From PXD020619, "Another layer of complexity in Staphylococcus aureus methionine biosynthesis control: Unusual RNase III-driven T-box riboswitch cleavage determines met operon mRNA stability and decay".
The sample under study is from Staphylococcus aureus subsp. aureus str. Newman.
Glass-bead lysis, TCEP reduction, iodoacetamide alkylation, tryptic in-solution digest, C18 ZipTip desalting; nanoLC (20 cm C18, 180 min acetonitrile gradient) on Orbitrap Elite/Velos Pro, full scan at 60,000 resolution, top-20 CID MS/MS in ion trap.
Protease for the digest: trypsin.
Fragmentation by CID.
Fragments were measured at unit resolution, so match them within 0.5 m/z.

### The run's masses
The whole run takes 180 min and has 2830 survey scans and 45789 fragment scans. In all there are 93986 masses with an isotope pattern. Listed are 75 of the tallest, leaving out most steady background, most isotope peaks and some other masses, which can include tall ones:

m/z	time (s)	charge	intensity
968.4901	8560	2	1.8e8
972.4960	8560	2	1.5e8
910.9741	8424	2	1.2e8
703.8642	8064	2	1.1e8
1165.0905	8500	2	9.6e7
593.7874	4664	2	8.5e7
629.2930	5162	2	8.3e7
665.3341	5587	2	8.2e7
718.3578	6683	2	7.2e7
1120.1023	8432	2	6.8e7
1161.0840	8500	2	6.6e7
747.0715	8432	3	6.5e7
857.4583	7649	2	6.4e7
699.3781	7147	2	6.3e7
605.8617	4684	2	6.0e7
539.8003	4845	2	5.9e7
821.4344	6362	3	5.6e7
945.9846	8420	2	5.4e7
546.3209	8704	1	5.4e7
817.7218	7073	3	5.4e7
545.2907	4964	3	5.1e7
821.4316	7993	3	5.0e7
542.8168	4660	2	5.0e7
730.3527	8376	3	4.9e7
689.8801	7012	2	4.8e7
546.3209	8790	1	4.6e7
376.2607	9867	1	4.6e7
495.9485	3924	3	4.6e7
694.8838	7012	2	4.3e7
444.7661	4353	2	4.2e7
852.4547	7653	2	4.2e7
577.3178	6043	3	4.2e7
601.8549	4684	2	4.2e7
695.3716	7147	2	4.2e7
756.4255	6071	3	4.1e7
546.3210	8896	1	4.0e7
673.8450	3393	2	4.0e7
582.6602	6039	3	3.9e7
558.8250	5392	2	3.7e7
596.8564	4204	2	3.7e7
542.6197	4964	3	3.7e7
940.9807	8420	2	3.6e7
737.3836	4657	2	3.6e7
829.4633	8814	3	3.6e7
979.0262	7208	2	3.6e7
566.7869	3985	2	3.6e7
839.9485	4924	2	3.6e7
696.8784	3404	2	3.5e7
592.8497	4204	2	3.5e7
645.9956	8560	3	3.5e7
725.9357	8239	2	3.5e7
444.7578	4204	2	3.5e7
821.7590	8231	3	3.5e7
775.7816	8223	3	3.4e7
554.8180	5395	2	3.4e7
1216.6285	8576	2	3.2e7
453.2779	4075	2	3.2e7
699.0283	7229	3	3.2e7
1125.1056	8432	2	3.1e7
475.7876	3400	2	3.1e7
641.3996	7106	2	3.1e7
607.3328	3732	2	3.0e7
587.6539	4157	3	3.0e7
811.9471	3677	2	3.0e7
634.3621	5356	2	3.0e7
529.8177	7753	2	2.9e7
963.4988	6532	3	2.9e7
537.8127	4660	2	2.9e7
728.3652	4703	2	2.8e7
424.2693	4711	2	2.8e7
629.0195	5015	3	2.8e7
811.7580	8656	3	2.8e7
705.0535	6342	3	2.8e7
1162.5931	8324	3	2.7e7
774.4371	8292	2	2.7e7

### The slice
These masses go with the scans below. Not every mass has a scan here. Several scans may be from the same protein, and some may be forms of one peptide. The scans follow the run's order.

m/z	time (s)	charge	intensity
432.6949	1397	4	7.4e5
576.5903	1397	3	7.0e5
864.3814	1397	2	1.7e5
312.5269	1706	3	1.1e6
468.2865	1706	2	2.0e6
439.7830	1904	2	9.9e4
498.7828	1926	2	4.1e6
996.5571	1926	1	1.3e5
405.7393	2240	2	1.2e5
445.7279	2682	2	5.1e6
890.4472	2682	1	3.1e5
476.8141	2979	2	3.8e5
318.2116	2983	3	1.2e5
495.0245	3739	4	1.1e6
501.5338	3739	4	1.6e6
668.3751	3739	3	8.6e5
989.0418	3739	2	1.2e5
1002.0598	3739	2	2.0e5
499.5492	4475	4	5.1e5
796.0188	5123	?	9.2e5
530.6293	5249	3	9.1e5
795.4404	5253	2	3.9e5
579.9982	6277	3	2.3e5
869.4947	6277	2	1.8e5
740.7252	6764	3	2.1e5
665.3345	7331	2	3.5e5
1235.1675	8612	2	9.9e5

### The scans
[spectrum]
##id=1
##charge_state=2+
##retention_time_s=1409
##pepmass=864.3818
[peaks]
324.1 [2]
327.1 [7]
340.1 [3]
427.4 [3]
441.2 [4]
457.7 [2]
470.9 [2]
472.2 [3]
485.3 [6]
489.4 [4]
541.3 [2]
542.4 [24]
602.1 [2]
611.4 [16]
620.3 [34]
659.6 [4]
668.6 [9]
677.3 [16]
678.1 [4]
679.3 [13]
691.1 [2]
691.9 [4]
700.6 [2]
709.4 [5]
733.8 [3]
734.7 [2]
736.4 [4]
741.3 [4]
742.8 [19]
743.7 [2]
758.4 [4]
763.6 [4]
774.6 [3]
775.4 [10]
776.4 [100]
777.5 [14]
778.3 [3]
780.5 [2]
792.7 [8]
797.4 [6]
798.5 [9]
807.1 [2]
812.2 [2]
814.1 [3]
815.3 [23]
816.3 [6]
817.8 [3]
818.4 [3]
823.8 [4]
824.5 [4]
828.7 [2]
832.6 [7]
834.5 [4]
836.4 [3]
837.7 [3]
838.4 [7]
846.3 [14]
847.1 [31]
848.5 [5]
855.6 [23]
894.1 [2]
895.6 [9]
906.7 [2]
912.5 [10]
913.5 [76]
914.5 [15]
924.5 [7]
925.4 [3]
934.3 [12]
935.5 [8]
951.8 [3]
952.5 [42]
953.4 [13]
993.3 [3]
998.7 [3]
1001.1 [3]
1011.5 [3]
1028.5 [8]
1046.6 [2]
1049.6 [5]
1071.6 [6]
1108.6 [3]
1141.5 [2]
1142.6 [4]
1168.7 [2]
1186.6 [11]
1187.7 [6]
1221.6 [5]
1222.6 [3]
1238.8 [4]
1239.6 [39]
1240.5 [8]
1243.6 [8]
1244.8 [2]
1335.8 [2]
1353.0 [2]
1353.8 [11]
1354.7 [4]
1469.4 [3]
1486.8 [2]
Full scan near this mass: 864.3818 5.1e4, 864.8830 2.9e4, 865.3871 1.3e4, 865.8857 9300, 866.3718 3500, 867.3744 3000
Assigned peaks: [(485.3, "y5"), (542.4, "y6 +G"), (679.3, "y7 +H"), (776.4, "y8 +P"), (913.5, "y9 +H"), (1028.5, "y10 +D"), (1142.6, "y11 +N"), (1239.6, "y12 +P"), (620.3, "y12++"), (1353.8, "y13 +N"), (677.3, "y13++"), (742.8, "y14++ +M"), (792.7, "y15++ +V"), (489.4, "b5"), (815.3, "b8 +PND"), (952.5, "b9 +H"), (1049.6, "b10 +P"), (1186.6, "b11 +H"), (1243.6, "b12 +G"), (1486.8, "b15 +GGE"), (758.4, "y8-H2O"), (1011.5, "y10-NH3"), (1221.6, "y12-H2O"), (611.4, "y12-H2O++"), (472.2, "b5-NH3"), (797.4, "b8-H2O"), (798.5, "b8-NH3"), (934.3, "b9-H2O"), (855.6, "precursor-H2O++"), (777.5, "y8 iso1"), (816.3, "b8 iso1"), (914.5, "y9 iso1"), (953.4, "b9 iso1"), (1187.7, "b11 iso1"), (1240.5, "y12 iso1"), (1354.7, "y13 iso1")]
First choice: GSVMNPNDHPHGGGEGR(+10) - 99%
Source protein: Large ribosomal subunit protein uL2 (rplB, A6QJ89)

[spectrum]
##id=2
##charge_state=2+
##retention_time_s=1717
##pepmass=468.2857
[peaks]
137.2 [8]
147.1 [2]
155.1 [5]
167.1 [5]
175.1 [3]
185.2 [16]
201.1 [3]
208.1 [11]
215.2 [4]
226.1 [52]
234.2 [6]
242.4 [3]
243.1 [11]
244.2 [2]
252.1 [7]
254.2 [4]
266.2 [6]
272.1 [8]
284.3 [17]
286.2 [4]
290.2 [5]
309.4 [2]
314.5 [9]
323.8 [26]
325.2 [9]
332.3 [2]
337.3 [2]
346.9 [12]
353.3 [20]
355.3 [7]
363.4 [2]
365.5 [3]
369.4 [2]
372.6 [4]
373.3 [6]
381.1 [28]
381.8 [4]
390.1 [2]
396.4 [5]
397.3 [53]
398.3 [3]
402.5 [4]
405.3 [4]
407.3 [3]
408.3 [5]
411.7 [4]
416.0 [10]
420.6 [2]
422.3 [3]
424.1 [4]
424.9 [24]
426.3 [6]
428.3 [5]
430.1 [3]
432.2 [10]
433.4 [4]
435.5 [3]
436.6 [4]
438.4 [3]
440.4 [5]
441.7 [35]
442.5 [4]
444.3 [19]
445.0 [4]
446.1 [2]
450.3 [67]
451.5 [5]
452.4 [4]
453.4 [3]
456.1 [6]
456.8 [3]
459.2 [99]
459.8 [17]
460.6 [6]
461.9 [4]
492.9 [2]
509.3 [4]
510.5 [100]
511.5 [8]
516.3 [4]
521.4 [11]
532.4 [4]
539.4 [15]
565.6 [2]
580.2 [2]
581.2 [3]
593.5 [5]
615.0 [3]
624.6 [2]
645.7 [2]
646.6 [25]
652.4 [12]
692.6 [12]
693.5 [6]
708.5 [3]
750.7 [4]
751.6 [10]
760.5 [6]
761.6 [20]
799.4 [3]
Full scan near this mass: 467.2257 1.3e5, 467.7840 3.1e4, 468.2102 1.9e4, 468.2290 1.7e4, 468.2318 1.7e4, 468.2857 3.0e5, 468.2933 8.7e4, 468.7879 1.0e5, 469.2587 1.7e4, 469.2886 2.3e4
Assigned peaks: [(185.2, "y1 +R(+10)"), (284.3, "y2 +V"), (397.3, "y3 +I"), (510.5, "y4 +L"), (646.6, "y5 +K(+8)"), (323.8, "y5++"), (761.6, "y6 +D"), (424.9, "y7++ +S"), (175.1, "b2 +SS"), (290.2, "b3 +D"), (426.3, "b4 +K(+8)"), (539.4, "b5 +L"), (652.4, "b6 +I"), (751.6, "b7 +V"), (266.2, "y2-H2O"), (416.0, "y7-H2O++"), (408.3, "b4-H2O"), (521.4, "b5-H2O"), (459.2, "precursor-H2O++"), (511.5, "y4 iso1")]
First choice: SSDK(+8)LIVR(+10) - 99%
Source protein: Large ribosomal subunit protein uL2 (rplB, A6QJ89)

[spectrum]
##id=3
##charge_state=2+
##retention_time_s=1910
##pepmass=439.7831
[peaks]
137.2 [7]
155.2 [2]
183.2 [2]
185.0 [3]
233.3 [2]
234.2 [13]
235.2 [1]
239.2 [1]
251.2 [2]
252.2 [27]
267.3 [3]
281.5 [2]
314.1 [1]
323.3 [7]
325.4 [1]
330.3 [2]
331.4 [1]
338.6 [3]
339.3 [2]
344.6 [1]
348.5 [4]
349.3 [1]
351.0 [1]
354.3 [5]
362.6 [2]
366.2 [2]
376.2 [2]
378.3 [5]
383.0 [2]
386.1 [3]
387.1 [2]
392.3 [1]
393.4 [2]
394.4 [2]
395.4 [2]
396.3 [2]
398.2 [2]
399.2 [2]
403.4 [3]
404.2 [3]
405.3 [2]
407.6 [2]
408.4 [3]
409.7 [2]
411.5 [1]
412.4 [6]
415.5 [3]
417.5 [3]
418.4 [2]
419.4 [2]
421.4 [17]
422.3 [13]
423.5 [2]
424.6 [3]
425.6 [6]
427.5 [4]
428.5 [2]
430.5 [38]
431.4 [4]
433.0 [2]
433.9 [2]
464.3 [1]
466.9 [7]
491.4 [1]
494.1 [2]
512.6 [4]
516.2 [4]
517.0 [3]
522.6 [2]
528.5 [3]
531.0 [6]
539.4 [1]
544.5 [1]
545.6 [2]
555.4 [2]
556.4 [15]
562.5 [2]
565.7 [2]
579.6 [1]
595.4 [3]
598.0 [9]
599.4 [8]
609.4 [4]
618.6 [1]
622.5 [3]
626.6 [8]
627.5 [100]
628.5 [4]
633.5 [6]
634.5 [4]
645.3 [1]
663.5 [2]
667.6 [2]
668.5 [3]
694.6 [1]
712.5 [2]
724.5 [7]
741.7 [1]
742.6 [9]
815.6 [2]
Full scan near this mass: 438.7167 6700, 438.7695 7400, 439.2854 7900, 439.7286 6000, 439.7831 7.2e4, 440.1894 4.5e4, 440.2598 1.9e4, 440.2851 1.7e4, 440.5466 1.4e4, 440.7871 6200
Assigned peaks: [(155.2, "y1 +K(+8)"), (252.2, "y2 +P"), (323.3, "y3 +A"), (556.4, "b4"), (627.5, "b5 +A"), (724.5, "b6 +P"), (137.2, "y1-H2O"), (234.2, "y2-H2O"), (609.4, "b5-H2O"), (415.5, "a3"), (528.5, "a4"), (599.4, "a5"), (430.5, "precursor-H2O++"), (628.5, "b5 iso1")]
First choice: R(+10)YIIAPK(+8) - 98%
Source protein: Large ribosomal subunit protein uL2 (rplB, A6QJ89)

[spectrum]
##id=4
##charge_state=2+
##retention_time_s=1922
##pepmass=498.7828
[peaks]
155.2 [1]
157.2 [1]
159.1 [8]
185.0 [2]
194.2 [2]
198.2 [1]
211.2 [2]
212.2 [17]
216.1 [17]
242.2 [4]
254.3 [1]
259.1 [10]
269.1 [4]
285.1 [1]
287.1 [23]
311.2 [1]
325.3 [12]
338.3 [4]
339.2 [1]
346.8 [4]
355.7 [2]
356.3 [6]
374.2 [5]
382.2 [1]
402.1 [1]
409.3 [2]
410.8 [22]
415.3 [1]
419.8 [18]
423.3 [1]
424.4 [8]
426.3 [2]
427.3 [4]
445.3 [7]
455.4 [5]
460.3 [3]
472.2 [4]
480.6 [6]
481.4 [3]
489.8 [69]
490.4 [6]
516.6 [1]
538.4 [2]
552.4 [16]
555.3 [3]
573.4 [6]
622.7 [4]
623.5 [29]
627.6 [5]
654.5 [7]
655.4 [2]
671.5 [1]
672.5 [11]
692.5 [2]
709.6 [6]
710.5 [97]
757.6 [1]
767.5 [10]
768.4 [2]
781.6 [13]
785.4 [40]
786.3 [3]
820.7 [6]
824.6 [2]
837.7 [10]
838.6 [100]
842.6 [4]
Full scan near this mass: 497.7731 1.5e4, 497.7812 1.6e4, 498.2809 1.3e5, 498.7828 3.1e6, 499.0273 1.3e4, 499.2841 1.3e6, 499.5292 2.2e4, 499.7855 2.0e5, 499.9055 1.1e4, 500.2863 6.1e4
Assigned peaks: [(155.2, "y1 +K(+8)"), (212.2, "y2 +G"), (325.3, "y3 +L"), (424.4, "y4 +V"), (552.4, "y5 +Q"), (623.5, "y6 +A"), (710.5, "y7 +S"), (781.6, "y8 +A"), (838.6, "y9 +G"), (419.8, "y9++"), (455.4, "y10++ +A"), (159.1, "b2 +SA"), (216.1, "b3 +G"), (287.1, "b4 +A"), (374.2, "b5 +S"), (445.3, "b6 +A"), (573.4, "b7 +Q"), (672.5, "b8 +V"), (785.4, "b9 +L"), (842.6, "b10 +G"), (692.5, "y7-H2O"), (269.1, "b4-H2O"), (356.3, "b5-H2O"), (427.3, "b6-H2O"), (555.3, "b7-H2O"), (654.5, "b8-H2O"), (767.5, "b9-H2O"), (824.6, "b10-H2O"), (259.1, "a4"), (489.8, "precursor-H2O++"), (786.3, "b9 iso1")]
First choice: SAGASAQVLGK(+8) - 99%
Source protein: Large ribosomal subunit protein uL2 (rplB, A6QJ89)

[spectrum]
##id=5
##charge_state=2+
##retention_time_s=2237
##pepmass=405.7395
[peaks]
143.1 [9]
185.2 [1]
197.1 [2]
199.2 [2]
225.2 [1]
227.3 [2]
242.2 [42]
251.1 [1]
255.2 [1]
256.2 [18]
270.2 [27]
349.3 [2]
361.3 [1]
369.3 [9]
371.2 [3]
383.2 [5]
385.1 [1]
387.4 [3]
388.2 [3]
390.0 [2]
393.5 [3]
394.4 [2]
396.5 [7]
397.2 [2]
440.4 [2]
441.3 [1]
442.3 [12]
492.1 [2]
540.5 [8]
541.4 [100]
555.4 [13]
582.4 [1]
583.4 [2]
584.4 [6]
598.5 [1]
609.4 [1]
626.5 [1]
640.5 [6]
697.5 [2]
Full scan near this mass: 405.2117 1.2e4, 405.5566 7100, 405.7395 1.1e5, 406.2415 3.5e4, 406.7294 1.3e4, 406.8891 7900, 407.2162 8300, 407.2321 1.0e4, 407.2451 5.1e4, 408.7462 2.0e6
Assigned peaks: [(369.3, "y3 +LAR(+10)"), (440.4, "y4 +A"), (371.2, "b4"), (442.3, "b5 +A"), (256.2, "y2 or b3"), (555.4, "y5 or b6")]
First choice: IAADALAR(+10) - 99%
Source protein: Uncharacterized protein (GO793_06360, A0A6B0BGH2)

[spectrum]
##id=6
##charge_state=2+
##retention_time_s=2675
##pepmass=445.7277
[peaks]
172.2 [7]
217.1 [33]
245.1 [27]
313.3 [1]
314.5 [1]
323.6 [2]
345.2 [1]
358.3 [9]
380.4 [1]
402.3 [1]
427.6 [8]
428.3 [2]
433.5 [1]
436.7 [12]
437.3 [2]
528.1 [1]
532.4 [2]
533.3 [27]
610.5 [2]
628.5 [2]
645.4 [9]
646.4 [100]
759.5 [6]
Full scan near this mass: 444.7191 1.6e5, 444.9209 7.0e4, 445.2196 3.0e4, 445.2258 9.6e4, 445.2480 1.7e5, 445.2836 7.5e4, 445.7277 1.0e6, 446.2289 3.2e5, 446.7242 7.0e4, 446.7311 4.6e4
Assigned peaks: [(345.2, "y2 +C(cam)R(+10)"), (533.3, "y4 +ST"), (646.4, "y5 +L"), (759.5, "y6 +I"), (245.1, "b2 +MI"), (358.3, "b3 +L"), (217.1, "a2"), (436.7, "precursor-H2O++")]
First choice: MILSTC(cam)R(+10) - 99%
Source protein: Large ribosomal subunit protein uL2 (rplB, A6QJ89)

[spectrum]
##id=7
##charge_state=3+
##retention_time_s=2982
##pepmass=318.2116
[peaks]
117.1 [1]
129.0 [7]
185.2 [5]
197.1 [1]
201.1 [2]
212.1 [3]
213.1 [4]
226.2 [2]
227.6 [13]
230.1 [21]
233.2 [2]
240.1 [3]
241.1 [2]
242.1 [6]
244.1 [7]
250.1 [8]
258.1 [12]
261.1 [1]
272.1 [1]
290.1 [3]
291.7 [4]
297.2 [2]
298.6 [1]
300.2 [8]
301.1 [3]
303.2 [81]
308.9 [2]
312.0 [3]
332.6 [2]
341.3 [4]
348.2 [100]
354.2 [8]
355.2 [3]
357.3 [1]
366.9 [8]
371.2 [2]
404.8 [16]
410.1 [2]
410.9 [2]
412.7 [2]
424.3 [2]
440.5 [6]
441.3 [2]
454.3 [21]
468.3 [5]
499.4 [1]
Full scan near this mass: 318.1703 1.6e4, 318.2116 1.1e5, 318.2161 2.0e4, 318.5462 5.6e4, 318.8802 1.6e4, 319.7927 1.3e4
Assigned peaks: [(244.1, "y2 +PK"), (454.3, "y4 +PL"), (227.6, "y4++"), (291.7, "y5++ +K"), (348.2, "y6++ +L"), (404.8, "y7++ +L"), (258.1, "b2 +(cam)-SL"), (371.2, "b3 +L"), (250.1, "b4++ +K"), (240.1, "b2-H2O"), (230.1, "a2")]
First choice: (cam)-SLLKPLPK - 85% / other - 15%
Source protein: Large ribosomal subunit protein uL2 (rplB, A6QJ89)

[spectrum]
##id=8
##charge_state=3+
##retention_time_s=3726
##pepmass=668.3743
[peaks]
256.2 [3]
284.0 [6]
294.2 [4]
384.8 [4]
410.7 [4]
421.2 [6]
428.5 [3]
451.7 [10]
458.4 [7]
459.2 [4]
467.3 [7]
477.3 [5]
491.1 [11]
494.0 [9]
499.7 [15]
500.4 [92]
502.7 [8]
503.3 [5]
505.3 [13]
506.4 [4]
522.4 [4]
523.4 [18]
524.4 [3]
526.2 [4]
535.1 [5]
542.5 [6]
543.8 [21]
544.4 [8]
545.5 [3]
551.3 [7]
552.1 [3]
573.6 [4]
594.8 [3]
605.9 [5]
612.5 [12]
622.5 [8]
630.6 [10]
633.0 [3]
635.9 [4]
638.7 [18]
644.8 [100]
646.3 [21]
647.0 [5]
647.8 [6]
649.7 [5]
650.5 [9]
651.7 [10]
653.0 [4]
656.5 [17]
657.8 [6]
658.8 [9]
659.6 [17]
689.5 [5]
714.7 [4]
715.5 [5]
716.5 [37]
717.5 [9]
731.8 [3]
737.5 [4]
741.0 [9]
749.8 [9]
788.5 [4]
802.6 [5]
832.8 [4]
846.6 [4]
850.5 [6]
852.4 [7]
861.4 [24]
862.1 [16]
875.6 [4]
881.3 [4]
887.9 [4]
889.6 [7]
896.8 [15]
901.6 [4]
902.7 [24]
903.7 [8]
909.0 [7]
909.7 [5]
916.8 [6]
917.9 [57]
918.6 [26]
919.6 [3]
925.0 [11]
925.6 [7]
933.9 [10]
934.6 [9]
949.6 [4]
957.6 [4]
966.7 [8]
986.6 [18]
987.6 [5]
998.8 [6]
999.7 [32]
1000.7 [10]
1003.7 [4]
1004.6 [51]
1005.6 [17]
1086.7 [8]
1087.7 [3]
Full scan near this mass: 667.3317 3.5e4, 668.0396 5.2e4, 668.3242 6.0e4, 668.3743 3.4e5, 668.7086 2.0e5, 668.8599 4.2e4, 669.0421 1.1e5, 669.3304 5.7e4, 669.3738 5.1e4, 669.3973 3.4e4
Assigned peaks: [(523.4, "y5"), (659.6, "y6 +K(+8)"), (716.5, "y7 +G"), (902.7, "y8 +W"), (999.7, "y9 +P"), (500.4, "y9++"), (1086.7, "y10 +S"), (543.8, "y10++"), (861.4, "y16++"), (917.9, "y17++ +I"), (612.5, "y17+++"), (966.7, "y18++ +P"), (505.3, "b5"), (689.5, "b7 +PS"), (1004.6, "b10 +PMS"), (896.8, "b17++"), (925.0, "b18++ +G"), (986.6, "b10-H2O"), (644.8, "b12++ or y18+++"), (741.0, "b14++ or y14-H2O++"), (524.4, "y5 iso1"), (717.5, "y7 iso1"), (903.7, "y8 iso1"), (1000.7, "y9 iso1"), (1005.6, "b10 iso1"), (1087.7, "y10 iso1")]
First choice: APIGR(+10)PSPMSPWGK(+8)PTLGK(+8) - 99%
Source protein: Large ribosomal subunit protein uL2 (rplB, A6QJ89)

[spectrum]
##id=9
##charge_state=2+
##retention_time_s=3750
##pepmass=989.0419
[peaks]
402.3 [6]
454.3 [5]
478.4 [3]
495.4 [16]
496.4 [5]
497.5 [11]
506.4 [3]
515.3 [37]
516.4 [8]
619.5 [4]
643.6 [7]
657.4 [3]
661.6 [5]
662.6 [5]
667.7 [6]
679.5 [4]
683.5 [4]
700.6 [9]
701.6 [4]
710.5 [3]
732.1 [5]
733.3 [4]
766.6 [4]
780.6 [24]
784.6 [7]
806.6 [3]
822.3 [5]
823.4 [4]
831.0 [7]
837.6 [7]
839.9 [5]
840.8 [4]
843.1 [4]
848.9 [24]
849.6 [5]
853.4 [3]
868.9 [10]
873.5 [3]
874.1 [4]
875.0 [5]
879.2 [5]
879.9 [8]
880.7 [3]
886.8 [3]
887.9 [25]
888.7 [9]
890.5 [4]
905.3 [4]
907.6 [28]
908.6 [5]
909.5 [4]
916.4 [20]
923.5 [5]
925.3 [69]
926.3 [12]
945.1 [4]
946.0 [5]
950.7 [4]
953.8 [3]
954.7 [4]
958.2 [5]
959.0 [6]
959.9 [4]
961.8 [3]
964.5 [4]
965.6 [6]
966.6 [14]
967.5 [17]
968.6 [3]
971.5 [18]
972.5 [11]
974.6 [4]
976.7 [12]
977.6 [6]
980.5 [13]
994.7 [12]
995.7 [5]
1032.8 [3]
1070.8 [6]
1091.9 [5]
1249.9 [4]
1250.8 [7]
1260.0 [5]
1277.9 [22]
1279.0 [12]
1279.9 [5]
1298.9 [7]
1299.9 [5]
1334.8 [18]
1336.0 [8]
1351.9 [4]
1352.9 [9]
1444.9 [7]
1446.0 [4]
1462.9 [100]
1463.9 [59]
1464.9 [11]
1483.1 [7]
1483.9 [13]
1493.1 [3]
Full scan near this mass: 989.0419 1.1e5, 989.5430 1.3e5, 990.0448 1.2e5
Assigned peaks: [(515.3, "y5"), (643.6, "y6 +K"), (700.6, "y7 +G"), (886.8, "y8 +W"), (1070.8, "y10 +SP"), (1298.9, "y12 +PM"), (848.9, "y16++"), (495.4, "b5"), (679.5, "b7 +PS"), (907.6, "b9 +PM"), (994.7, "b10 +S"), (1277.9, "b12 +PW"), (1334.8, "b13 +G"), (1462.9, "b14 +K"), (780.6, "b15++ +P"), (916.4, "b18++ +TLG"), (497.5, "y5-H2O"), (683.5, "y7-NH3"), (965.6, "y9-H2O"), (478.4, "b5-NH3"), (661.6, "b7-H2O"), (662.6, "b7-NH3"), (976.7, "b10-H2O"), (1444.9, "b14-H2O"), (966.6, "y9-NH3 or a10"), (496.4, "b5 iso1"), (516.4, "y5 iso1"), (701.6, "y7 iso1"), (908.6, "b9 iso1"), (995.7, "b10 iso1"), (1279.0, "b12 iso1"), (1299.9, "y12 iso1"), (1336.0, "b13 iso1"), (1463.9, "b14 iso1")]
First choice: APIGRPSPMSPWGKPTLGK - 99%
Source protein: Large ribosomal subunit protein uL2 (rplB, A6QJ89)

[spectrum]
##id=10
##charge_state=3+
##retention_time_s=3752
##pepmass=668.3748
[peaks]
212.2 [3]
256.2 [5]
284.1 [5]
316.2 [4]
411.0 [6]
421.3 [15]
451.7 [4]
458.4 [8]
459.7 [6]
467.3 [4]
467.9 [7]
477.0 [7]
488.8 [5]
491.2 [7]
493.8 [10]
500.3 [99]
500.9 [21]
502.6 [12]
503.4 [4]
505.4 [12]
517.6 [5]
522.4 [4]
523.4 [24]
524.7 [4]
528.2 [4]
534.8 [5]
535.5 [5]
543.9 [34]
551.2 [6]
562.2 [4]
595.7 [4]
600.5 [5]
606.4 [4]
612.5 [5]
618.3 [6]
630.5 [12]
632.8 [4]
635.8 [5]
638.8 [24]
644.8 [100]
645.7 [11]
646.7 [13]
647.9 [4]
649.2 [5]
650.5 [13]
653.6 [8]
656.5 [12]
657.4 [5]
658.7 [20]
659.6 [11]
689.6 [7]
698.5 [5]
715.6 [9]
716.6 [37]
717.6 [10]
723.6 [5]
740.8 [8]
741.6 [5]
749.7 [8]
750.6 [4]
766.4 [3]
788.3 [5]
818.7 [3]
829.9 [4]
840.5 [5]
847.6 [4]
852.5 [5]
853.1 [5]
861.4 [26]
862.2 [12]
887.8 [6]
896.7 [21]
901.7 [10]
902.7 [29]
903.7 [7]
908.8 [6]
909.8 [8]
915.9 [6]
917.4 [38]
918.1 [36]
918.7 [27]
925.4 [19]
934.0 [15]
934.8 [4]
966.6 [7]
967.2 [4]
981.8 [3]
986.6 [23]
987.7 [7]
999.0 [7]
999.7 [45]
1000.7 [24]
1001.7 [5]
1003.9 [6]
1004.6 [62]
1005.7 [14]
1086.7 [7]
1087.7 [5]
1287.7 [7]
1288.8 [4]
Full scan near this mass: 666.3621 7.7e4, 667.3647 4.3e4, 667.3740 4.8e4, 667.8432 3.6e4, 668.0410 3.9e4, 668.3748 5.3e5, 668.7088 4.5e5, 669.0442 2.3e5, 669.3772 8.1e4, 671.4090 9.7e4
Same precursor as scan 8 and at about the same time. The peaks in common include that scan's y7, y8, y9, y9++, y10, y10++, y16++ and y17++.
Assigned peaks: [(212.2, "y2 +GK(+8)"), (523.4, "y5 +PTL"), (716.6, "y7 +GK(+8)"), (902.7, "y8 +W"), (999.7, "y9 +P"), (500.3, "y9++"), (1086.7, "y10 +S"), (543.9, "y10++"), (861.4, "y16++"), (918.1, "y17++ +I"), (689.6, "b7"), (1004.6, "b10 +PMS"), (1287.7, "b12 +PW"), (896.7, "b17++"), (925.4, "b18++ +G"), (698.5, "y7-H2O"), (986.6, "b10-H2O"), (493.8, "b10-H2O++"), (505.4, "b5 or y5-H2O"), (644.8, "b12++ or y18+++"), (740.8, "b14++ or y14-H2O++"), (717.6, "y7 iso1"), (903.7, "y8 iso1"), (987.7, "b10-H2O iso1"), (1000.7, "y9 iso1"), (1005.7, "b10 iso1"), (1087.7, "y10 iso1"), (1288.8, "b12 iso1")]
First choice: APIGR(+10)PSPMSPWGK(+8)PTLGK(+8) - 99%
Source protein: Large ribosomal subunit protein uL2 (rplB, A6QJ89)

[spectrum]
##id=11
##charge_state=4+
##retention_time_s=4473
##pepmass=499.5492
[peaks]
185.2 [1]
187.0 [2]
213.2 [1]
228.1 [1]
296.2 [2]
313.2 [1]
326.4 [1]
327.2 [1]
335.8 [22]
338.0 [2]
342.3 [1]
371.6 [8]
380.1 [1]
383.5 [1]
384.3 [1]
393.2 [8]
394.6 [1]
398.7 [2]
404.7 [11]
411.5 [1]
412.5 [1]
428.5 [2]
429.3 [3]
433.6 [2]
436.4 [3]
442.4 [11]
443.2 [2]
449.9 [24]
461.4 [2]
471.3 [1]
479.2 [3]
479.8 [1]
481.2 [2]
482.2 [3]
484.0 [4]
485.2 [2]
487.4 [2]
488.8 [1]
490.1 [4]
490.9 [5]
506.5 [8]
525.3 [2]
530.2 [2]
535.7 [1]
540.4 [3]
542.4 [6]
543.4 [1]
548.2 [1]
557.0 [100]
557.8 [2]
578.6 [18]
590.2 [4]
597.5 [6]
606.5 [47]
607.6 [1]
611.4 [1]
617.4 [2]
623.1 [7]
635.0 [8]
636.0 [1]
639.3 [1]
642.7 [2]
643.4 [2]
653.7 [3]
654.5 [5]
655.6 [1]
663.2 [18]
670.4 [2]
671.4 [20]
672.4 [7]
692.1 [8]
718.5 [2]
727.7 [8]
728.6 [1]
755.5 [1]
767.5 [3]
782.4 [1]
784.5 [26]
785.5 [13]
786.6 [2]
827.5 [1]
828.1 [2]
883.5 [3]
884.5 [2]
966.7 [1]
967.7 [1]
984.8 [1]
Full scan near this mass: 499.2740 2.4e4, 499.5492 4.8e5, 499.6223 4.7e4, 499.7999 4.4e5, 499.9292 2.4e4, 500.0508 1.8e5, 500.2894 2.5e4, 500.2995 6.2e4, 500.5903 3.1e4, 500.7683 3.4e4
Assigned peaks: [(670.4, "y5"), (335.8, "y5++"), (785.5, "y6 +D"), (449.9, "y7++ +L"), (506.5, "y8++ +L"), (557.0, "y9++ +T"), (606.5, "y10++ +V"), (404.7, "y10+++"), (663.2, "y11++ +I"), (429.3, "b4"), (671.4, "b6 +LE"), (784.5, "b7 +I"), (883.5, "b8 +V"), (540.4, "b10-H2O++"), (442.4, "b8++ or y11+++"), (727.7, "y12++ or b13++"), (672.4, "b6 iso1"), (786.6, "y6 iso1"), (884.5, "b8 iso1")]
First choice: KVNSLEIVTLLDKPNRR - 99%
Source protein: Hypoxanthine-guanine phosphoribosyltransferase (hpt, P65827)

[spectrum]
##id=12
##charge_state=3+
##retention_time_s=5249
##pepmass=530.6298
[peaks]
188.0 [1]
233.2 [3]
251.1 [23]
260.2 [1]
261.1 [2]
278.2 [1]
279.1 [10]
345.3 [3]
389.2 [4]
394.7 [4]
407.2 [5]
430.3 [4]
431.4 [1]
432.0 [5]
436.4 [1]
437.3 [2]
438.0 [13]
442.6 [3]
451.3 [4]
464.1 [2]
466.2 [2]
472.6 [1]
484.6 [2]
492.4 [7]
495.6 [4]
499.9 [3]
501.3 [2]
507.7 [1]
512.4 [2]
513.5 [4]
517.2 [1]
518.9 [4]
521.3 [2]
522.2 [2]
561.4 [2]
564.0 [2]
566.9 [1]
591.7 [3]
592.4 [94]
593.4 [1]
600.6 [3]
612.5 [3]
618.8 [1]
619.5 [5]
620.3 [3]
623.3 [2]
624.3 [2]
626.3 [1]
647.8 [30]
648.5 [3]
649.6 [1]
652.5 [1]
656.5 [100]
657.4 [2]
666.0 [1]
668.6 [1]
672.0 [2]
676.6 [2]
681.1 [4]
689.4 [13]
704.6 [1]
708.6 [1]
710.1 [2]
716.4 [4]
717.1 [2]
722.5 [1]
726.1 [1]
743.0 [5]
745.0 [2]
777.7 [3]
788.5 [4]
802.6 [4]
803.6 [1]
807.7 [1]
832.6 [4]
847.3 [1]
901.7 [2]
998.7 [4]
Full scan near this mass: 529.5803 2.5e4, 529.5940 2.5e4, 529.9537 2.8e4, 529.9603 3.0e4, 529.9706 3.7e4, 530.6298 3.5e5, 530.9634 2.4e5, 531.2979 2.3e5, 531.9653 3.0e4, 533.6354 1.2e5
Assigned peaks: [(430.3, "y4"), (788.5, "y7 +VC(cam)V"), (394.7, "y7++"), (998.7, "y9 +PL"), (499.9, "y9++"), (564.0, "y10++ +K"), (656.5, "y12++ +QG"), (438.0, "y12+++"), (279.1, "b2 +DY"), (407.2, "b3 +Q"), (802.6, "b7"), (389.2, "b3-H2O"), (251.1, "a2"), (592.4, "y11++ or b5"), (689.4, "y6 or b6"), (431.4, "y4 iso1"), (803.6, "b7 iso1")]
First choice: DYQGKPLVC(cam)VGILK - 99%
Source protein: Hypoxanthine-guanine phosphoribosyltransferase (hpt, P65827)

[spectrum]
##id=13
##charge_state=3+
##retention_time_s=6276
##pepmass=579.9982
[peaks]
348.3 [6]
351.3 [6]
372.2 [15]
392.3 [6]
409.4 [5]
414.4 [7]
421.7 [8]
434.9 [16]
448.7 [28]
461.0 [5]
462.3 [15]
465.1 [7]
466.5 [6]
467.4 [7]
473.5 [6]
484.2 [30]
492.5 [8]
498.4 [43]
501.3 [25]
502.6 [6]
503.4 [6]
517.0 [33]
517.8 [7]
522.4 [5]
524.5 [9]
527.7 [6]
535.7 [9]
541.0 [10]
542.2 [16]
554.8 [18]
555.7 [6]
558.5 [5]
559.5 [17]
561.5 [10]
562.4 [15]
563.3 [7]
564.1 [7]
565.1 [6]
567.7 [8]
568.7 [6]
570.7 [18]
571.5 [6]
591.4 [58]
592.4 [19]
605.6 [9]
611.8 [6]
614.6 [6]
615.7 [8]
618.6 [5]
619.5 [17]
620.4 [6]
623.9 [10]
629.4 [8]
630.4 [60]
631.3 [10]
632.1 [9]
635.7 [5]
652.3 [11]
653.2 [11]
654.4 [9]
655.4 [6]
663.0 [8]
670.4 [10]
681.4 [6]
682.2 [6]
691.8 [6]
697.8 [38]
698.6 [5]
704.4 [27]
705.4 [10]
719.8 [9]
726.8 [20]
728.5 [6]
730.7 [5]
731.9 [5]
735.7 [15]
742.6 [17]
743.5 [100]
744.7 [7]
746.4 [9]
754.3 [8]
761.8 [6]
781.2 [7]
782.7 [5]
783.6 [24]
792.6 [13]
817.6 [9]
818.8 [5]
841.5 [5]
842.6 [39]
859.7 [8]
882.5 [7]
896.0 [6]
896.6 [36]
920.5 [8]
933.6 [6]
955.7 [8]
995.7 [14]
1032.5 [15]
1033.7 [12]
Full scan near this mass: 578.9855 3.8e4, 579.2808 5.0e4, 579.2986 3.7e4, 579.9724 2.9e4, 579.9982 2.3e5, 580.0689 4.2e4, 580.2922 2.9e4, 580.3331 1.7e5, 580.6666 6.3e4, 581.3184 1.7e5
Assigned peaks: [(414.4, "y3 +QMK(+8)"), (501.3, "y4 +S"), (630.4, "y5 +E"), (743.5, "y6 +L"), (842.6, "y7 +V"), (955.7, "y8 +I"), (623.9, "y10++ +YQ"), (492.5, "b4"), (896.6, "b7 +YQI"), (995.7, "b8 +V"), (498.4, "b8++"), (619.5, "b10++ +LE"), (663.0, "b11++ +S"), (792.6, "b13++ +QM"), (783.6, "b6 or b13-H2O++"), (631.3, "y5 iso1")]
First choice: LK(+8)EIYQIVLESQMK(+8) - 99%
Source protein: Proline dipeptidase (NWMN_1434, A0A0H3KCW8)

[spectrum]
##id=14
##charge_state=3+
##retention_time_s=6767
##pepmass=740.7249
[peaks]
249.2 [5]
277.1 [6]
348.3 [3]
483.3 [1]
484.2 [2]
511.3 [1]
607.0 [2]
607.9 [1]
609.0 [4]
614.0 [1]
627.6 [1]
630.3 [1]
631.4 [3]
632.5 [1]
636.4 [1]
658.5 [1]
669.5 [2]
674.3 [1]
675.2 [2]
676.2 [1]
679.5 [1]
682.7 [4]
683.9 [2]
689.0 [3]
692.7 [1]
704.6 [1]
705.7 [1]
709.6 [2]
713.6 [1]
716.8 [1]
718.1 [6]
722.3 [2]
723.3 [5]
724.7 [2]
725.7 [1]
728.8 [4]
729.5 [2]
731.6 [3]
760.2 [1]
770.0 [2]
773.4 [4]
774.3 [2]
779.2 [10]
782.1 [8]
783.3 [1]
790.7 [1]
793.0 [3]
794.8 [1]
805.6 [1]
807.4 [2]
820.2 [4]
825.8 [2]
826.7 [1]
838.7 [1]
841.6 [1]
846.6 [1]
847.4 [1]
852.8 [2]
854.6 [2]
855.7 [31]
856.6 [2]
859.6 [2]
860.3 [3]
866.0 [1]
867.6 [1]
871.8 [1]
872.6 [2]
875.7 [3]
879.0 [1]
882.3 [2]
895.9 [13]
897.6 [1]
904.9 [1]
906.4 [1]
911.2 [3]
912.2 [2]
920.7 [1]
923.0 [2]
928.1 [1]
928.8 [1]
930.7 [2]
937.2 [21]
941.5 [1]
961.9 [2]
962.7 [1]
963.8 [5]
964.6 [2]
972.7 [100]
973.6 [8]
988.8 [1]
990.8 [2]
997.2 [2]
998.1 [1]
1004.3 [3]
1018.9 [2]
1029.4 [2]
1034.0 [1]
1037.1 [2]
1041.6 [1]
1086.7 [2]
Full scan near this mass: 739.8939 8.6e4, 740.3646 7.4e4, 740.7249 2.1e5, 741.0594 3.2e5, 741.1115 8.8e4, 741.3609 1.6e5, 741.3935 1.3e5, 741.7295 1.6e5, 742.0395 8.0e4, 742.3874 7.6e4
Assigned peaks: [(609.0, "y11++"), (682.7, "y12++ +F"), (718.1, "y13++ +A"), (782.1, "y14++ +Q"), (855.7, "y15++ +F"), (937.2, "y16++ +Y"), (972.7, "y17++ +A"), (277.1, "b2 +YI"), (348.3, "b3 +A"), (1004.3, "b8")]
First choice: YIAYFQAFTNTHAPVEVLK(+8) - 99%
Source protein: Uncharacterized protein (NWMN_1653, A0A0H3KDD9)

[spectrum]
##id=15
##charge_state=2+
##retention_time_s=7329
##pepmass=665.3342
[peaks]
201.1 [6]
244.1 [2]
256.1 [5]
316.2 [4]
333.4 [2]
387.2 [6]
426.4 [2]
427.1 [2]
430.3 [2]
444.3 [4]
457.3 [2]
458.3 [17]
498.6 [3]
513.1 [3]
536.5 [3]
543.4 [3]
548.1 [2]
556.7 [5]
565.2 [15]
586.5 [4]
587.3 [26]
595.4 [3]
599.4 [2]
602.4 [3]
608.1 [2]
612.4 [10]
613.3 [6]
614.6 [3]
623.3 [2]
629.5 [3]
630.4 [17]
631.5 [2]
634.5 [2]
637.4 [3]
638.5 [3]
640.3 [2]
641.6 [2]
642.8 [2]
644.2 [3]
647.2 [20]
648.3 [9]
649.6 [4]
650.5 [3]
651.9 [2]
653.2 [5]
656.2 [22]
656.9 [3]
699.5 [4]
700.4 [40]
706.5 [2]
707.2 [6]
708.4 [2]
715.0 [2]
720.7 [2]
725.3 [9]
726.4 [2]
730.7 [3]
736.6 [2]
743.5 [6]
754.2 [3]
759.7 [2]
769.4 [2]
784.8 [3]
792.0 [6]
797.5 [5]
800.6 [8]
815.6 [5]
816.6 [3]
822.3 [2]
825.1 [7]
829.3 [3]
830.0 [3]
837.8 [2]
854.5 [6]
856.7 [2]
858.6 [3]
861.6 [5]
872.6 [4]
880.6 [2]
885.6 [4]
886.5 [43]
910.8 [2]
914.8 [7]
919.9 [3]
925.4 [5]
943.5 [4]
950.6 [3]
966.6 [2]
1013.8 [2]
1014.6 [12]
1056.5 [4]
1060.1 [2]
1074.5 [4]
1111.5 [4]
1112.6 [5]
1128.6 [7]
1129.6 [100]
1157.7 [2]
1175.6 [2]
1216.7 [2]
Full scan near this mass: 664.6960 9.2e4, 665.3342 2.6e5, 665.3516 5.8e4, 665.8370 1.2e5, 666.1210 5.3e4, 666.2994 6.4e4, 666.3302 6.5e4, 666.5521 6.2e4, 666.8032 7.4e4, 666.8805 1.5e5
Assigned peaks: [(256.1, "y2 +TK(+8)"), (387.2, "y3 +M"), (458.3, "y4 +A"), (587.3, "y5 +E"), (700.4, "y6 +I"), (886.5, "y7 +W"), (1014.6, "y8 +Q"), (1129.6, "y9 +D"), (565.2, "y9++"), (201.1, "b2 +TV"), (316.2, "b3 +D"), (444.3, "b4 +Q"), (630.4, "b5 +W"), (743.5, "b6 +I"), (872.6, "b7 +E"), (943.5, "b8 +A"), (1074.5, "b9 +M"), (1175.6, "b10 +T"), (1111.5, "y9-H2O"), (612.4, "b5-H2O"), (725.3, "b6-H2O"), (854.5, "b7-H2O"), (925.4, "b8-H2O"), (1056.5, "b9-H2O"), (656.2, "precursor-H2O++"), (631.5, "b5 iso1")]
First choice: TVDQWIEAMTK(+8) - 99%
Source protein: Hydrolase ydeN (NWMN_1722, A0A0H3KHA1)

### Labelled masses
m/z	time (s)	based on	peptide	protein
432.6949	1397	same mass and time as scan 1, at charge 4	GSVMNPNDHPHGGGEGR(+10)	rplB
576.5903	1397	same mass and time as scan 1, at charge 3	GSVMNPNDHPHGGGEGR(+10)	rplB
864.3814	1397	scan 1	GSVMNPNDHPHGGGEGR(+10)	rplB
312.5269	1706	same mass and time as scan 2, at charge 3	SSDK(+8)LIVR(+10)	rplB
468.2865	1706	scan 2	SSDK(+8)LIVR(+10)	rplB
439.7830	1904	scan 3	R(+10)YIIAPK(+8)	rplB
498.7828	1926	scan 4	SAGASAQVLGK(+8)	rplB
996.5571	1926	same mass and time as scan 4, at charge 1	SAGASAQVLGK(+8)	rplB
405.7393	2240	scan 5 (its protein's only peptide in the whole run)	IAADALAR(+10)	Uncharacterized protein (A0A6B0BGH2) (rests on one peptide)
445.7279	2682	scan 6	MILSTC(cam)R(+10)	rplB
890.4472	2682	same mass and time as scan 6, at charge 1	MILSTC(cam)R(+10)	rplB
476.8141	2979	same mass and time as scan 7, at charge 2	(cam)-SLLKPLPK	rplB
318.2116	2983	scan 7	(cam)-SLLKPLPK	rplB
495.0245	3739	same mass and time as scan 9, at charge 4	APIGRPSPMSPWGKPTLGK	rplB
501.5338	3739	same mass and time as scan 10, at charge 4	APIGR(+10)PSPMSPWGK(+8)PTLGK(+8)	rplB
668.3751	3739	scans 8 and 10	APIGR(+10)PSPMSPWGK(+8)PTLGK(+8)	rplB
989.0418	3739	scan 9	APIGRPSPMSPWGKPTLGK	rplB
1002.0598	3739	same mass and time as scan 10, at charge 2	APIGR(+10)PSPMSPWGK(+8)PTLGK(+8)	rplB
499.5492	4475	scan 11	KVNSLEIVTLLDKPNRR	hpt
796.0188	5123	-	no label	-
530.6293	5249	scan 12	DYQGKPLVC(cam)VGILK	hpt
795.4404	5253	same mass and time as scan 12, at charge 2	DYQGKPLVC(cam)VGILK	hpt
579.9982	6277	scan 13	LK(+8)EIYQIVLESQMK(+8)	Proline dipeptidase (A0A0H3KCW8)
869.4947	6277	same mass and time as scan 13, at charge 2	LK(+8)EIYQIVLESQMK(+8)	Proline dipeptidase (A0A0H3KCW8)
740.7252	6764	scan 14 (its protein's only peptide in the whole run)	YIAYFQAFTNTHAPVEVLK(+8)	Uncharacterized protein (A0A0H3KDD9) (rests on one peptide)
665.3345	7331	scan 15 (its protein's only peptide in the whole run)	TVDQWIEAMTK(+8)	Hydrolase ydeN (A0A0H3KHA1) (rests on one peptide)
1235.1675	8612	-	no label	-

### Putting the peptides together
- Scans 1, 2, 3, 4, 6, 7, 8, 9 and 10: 7 peptides of Large ribosomal subunit protein uL2 (rplB, A6QJ89). These scans cover residues 32-39, 102-108, 157-167, 183-189, 222-257 and 265-272 of its 277 residues.
- Scans 11 and 12: 2 peptides of Hypoxanthine-guanine phosphoribosyltransferase (hpt, P65827). These scans cover residues 29-42 and 118-134 of its 179 residues.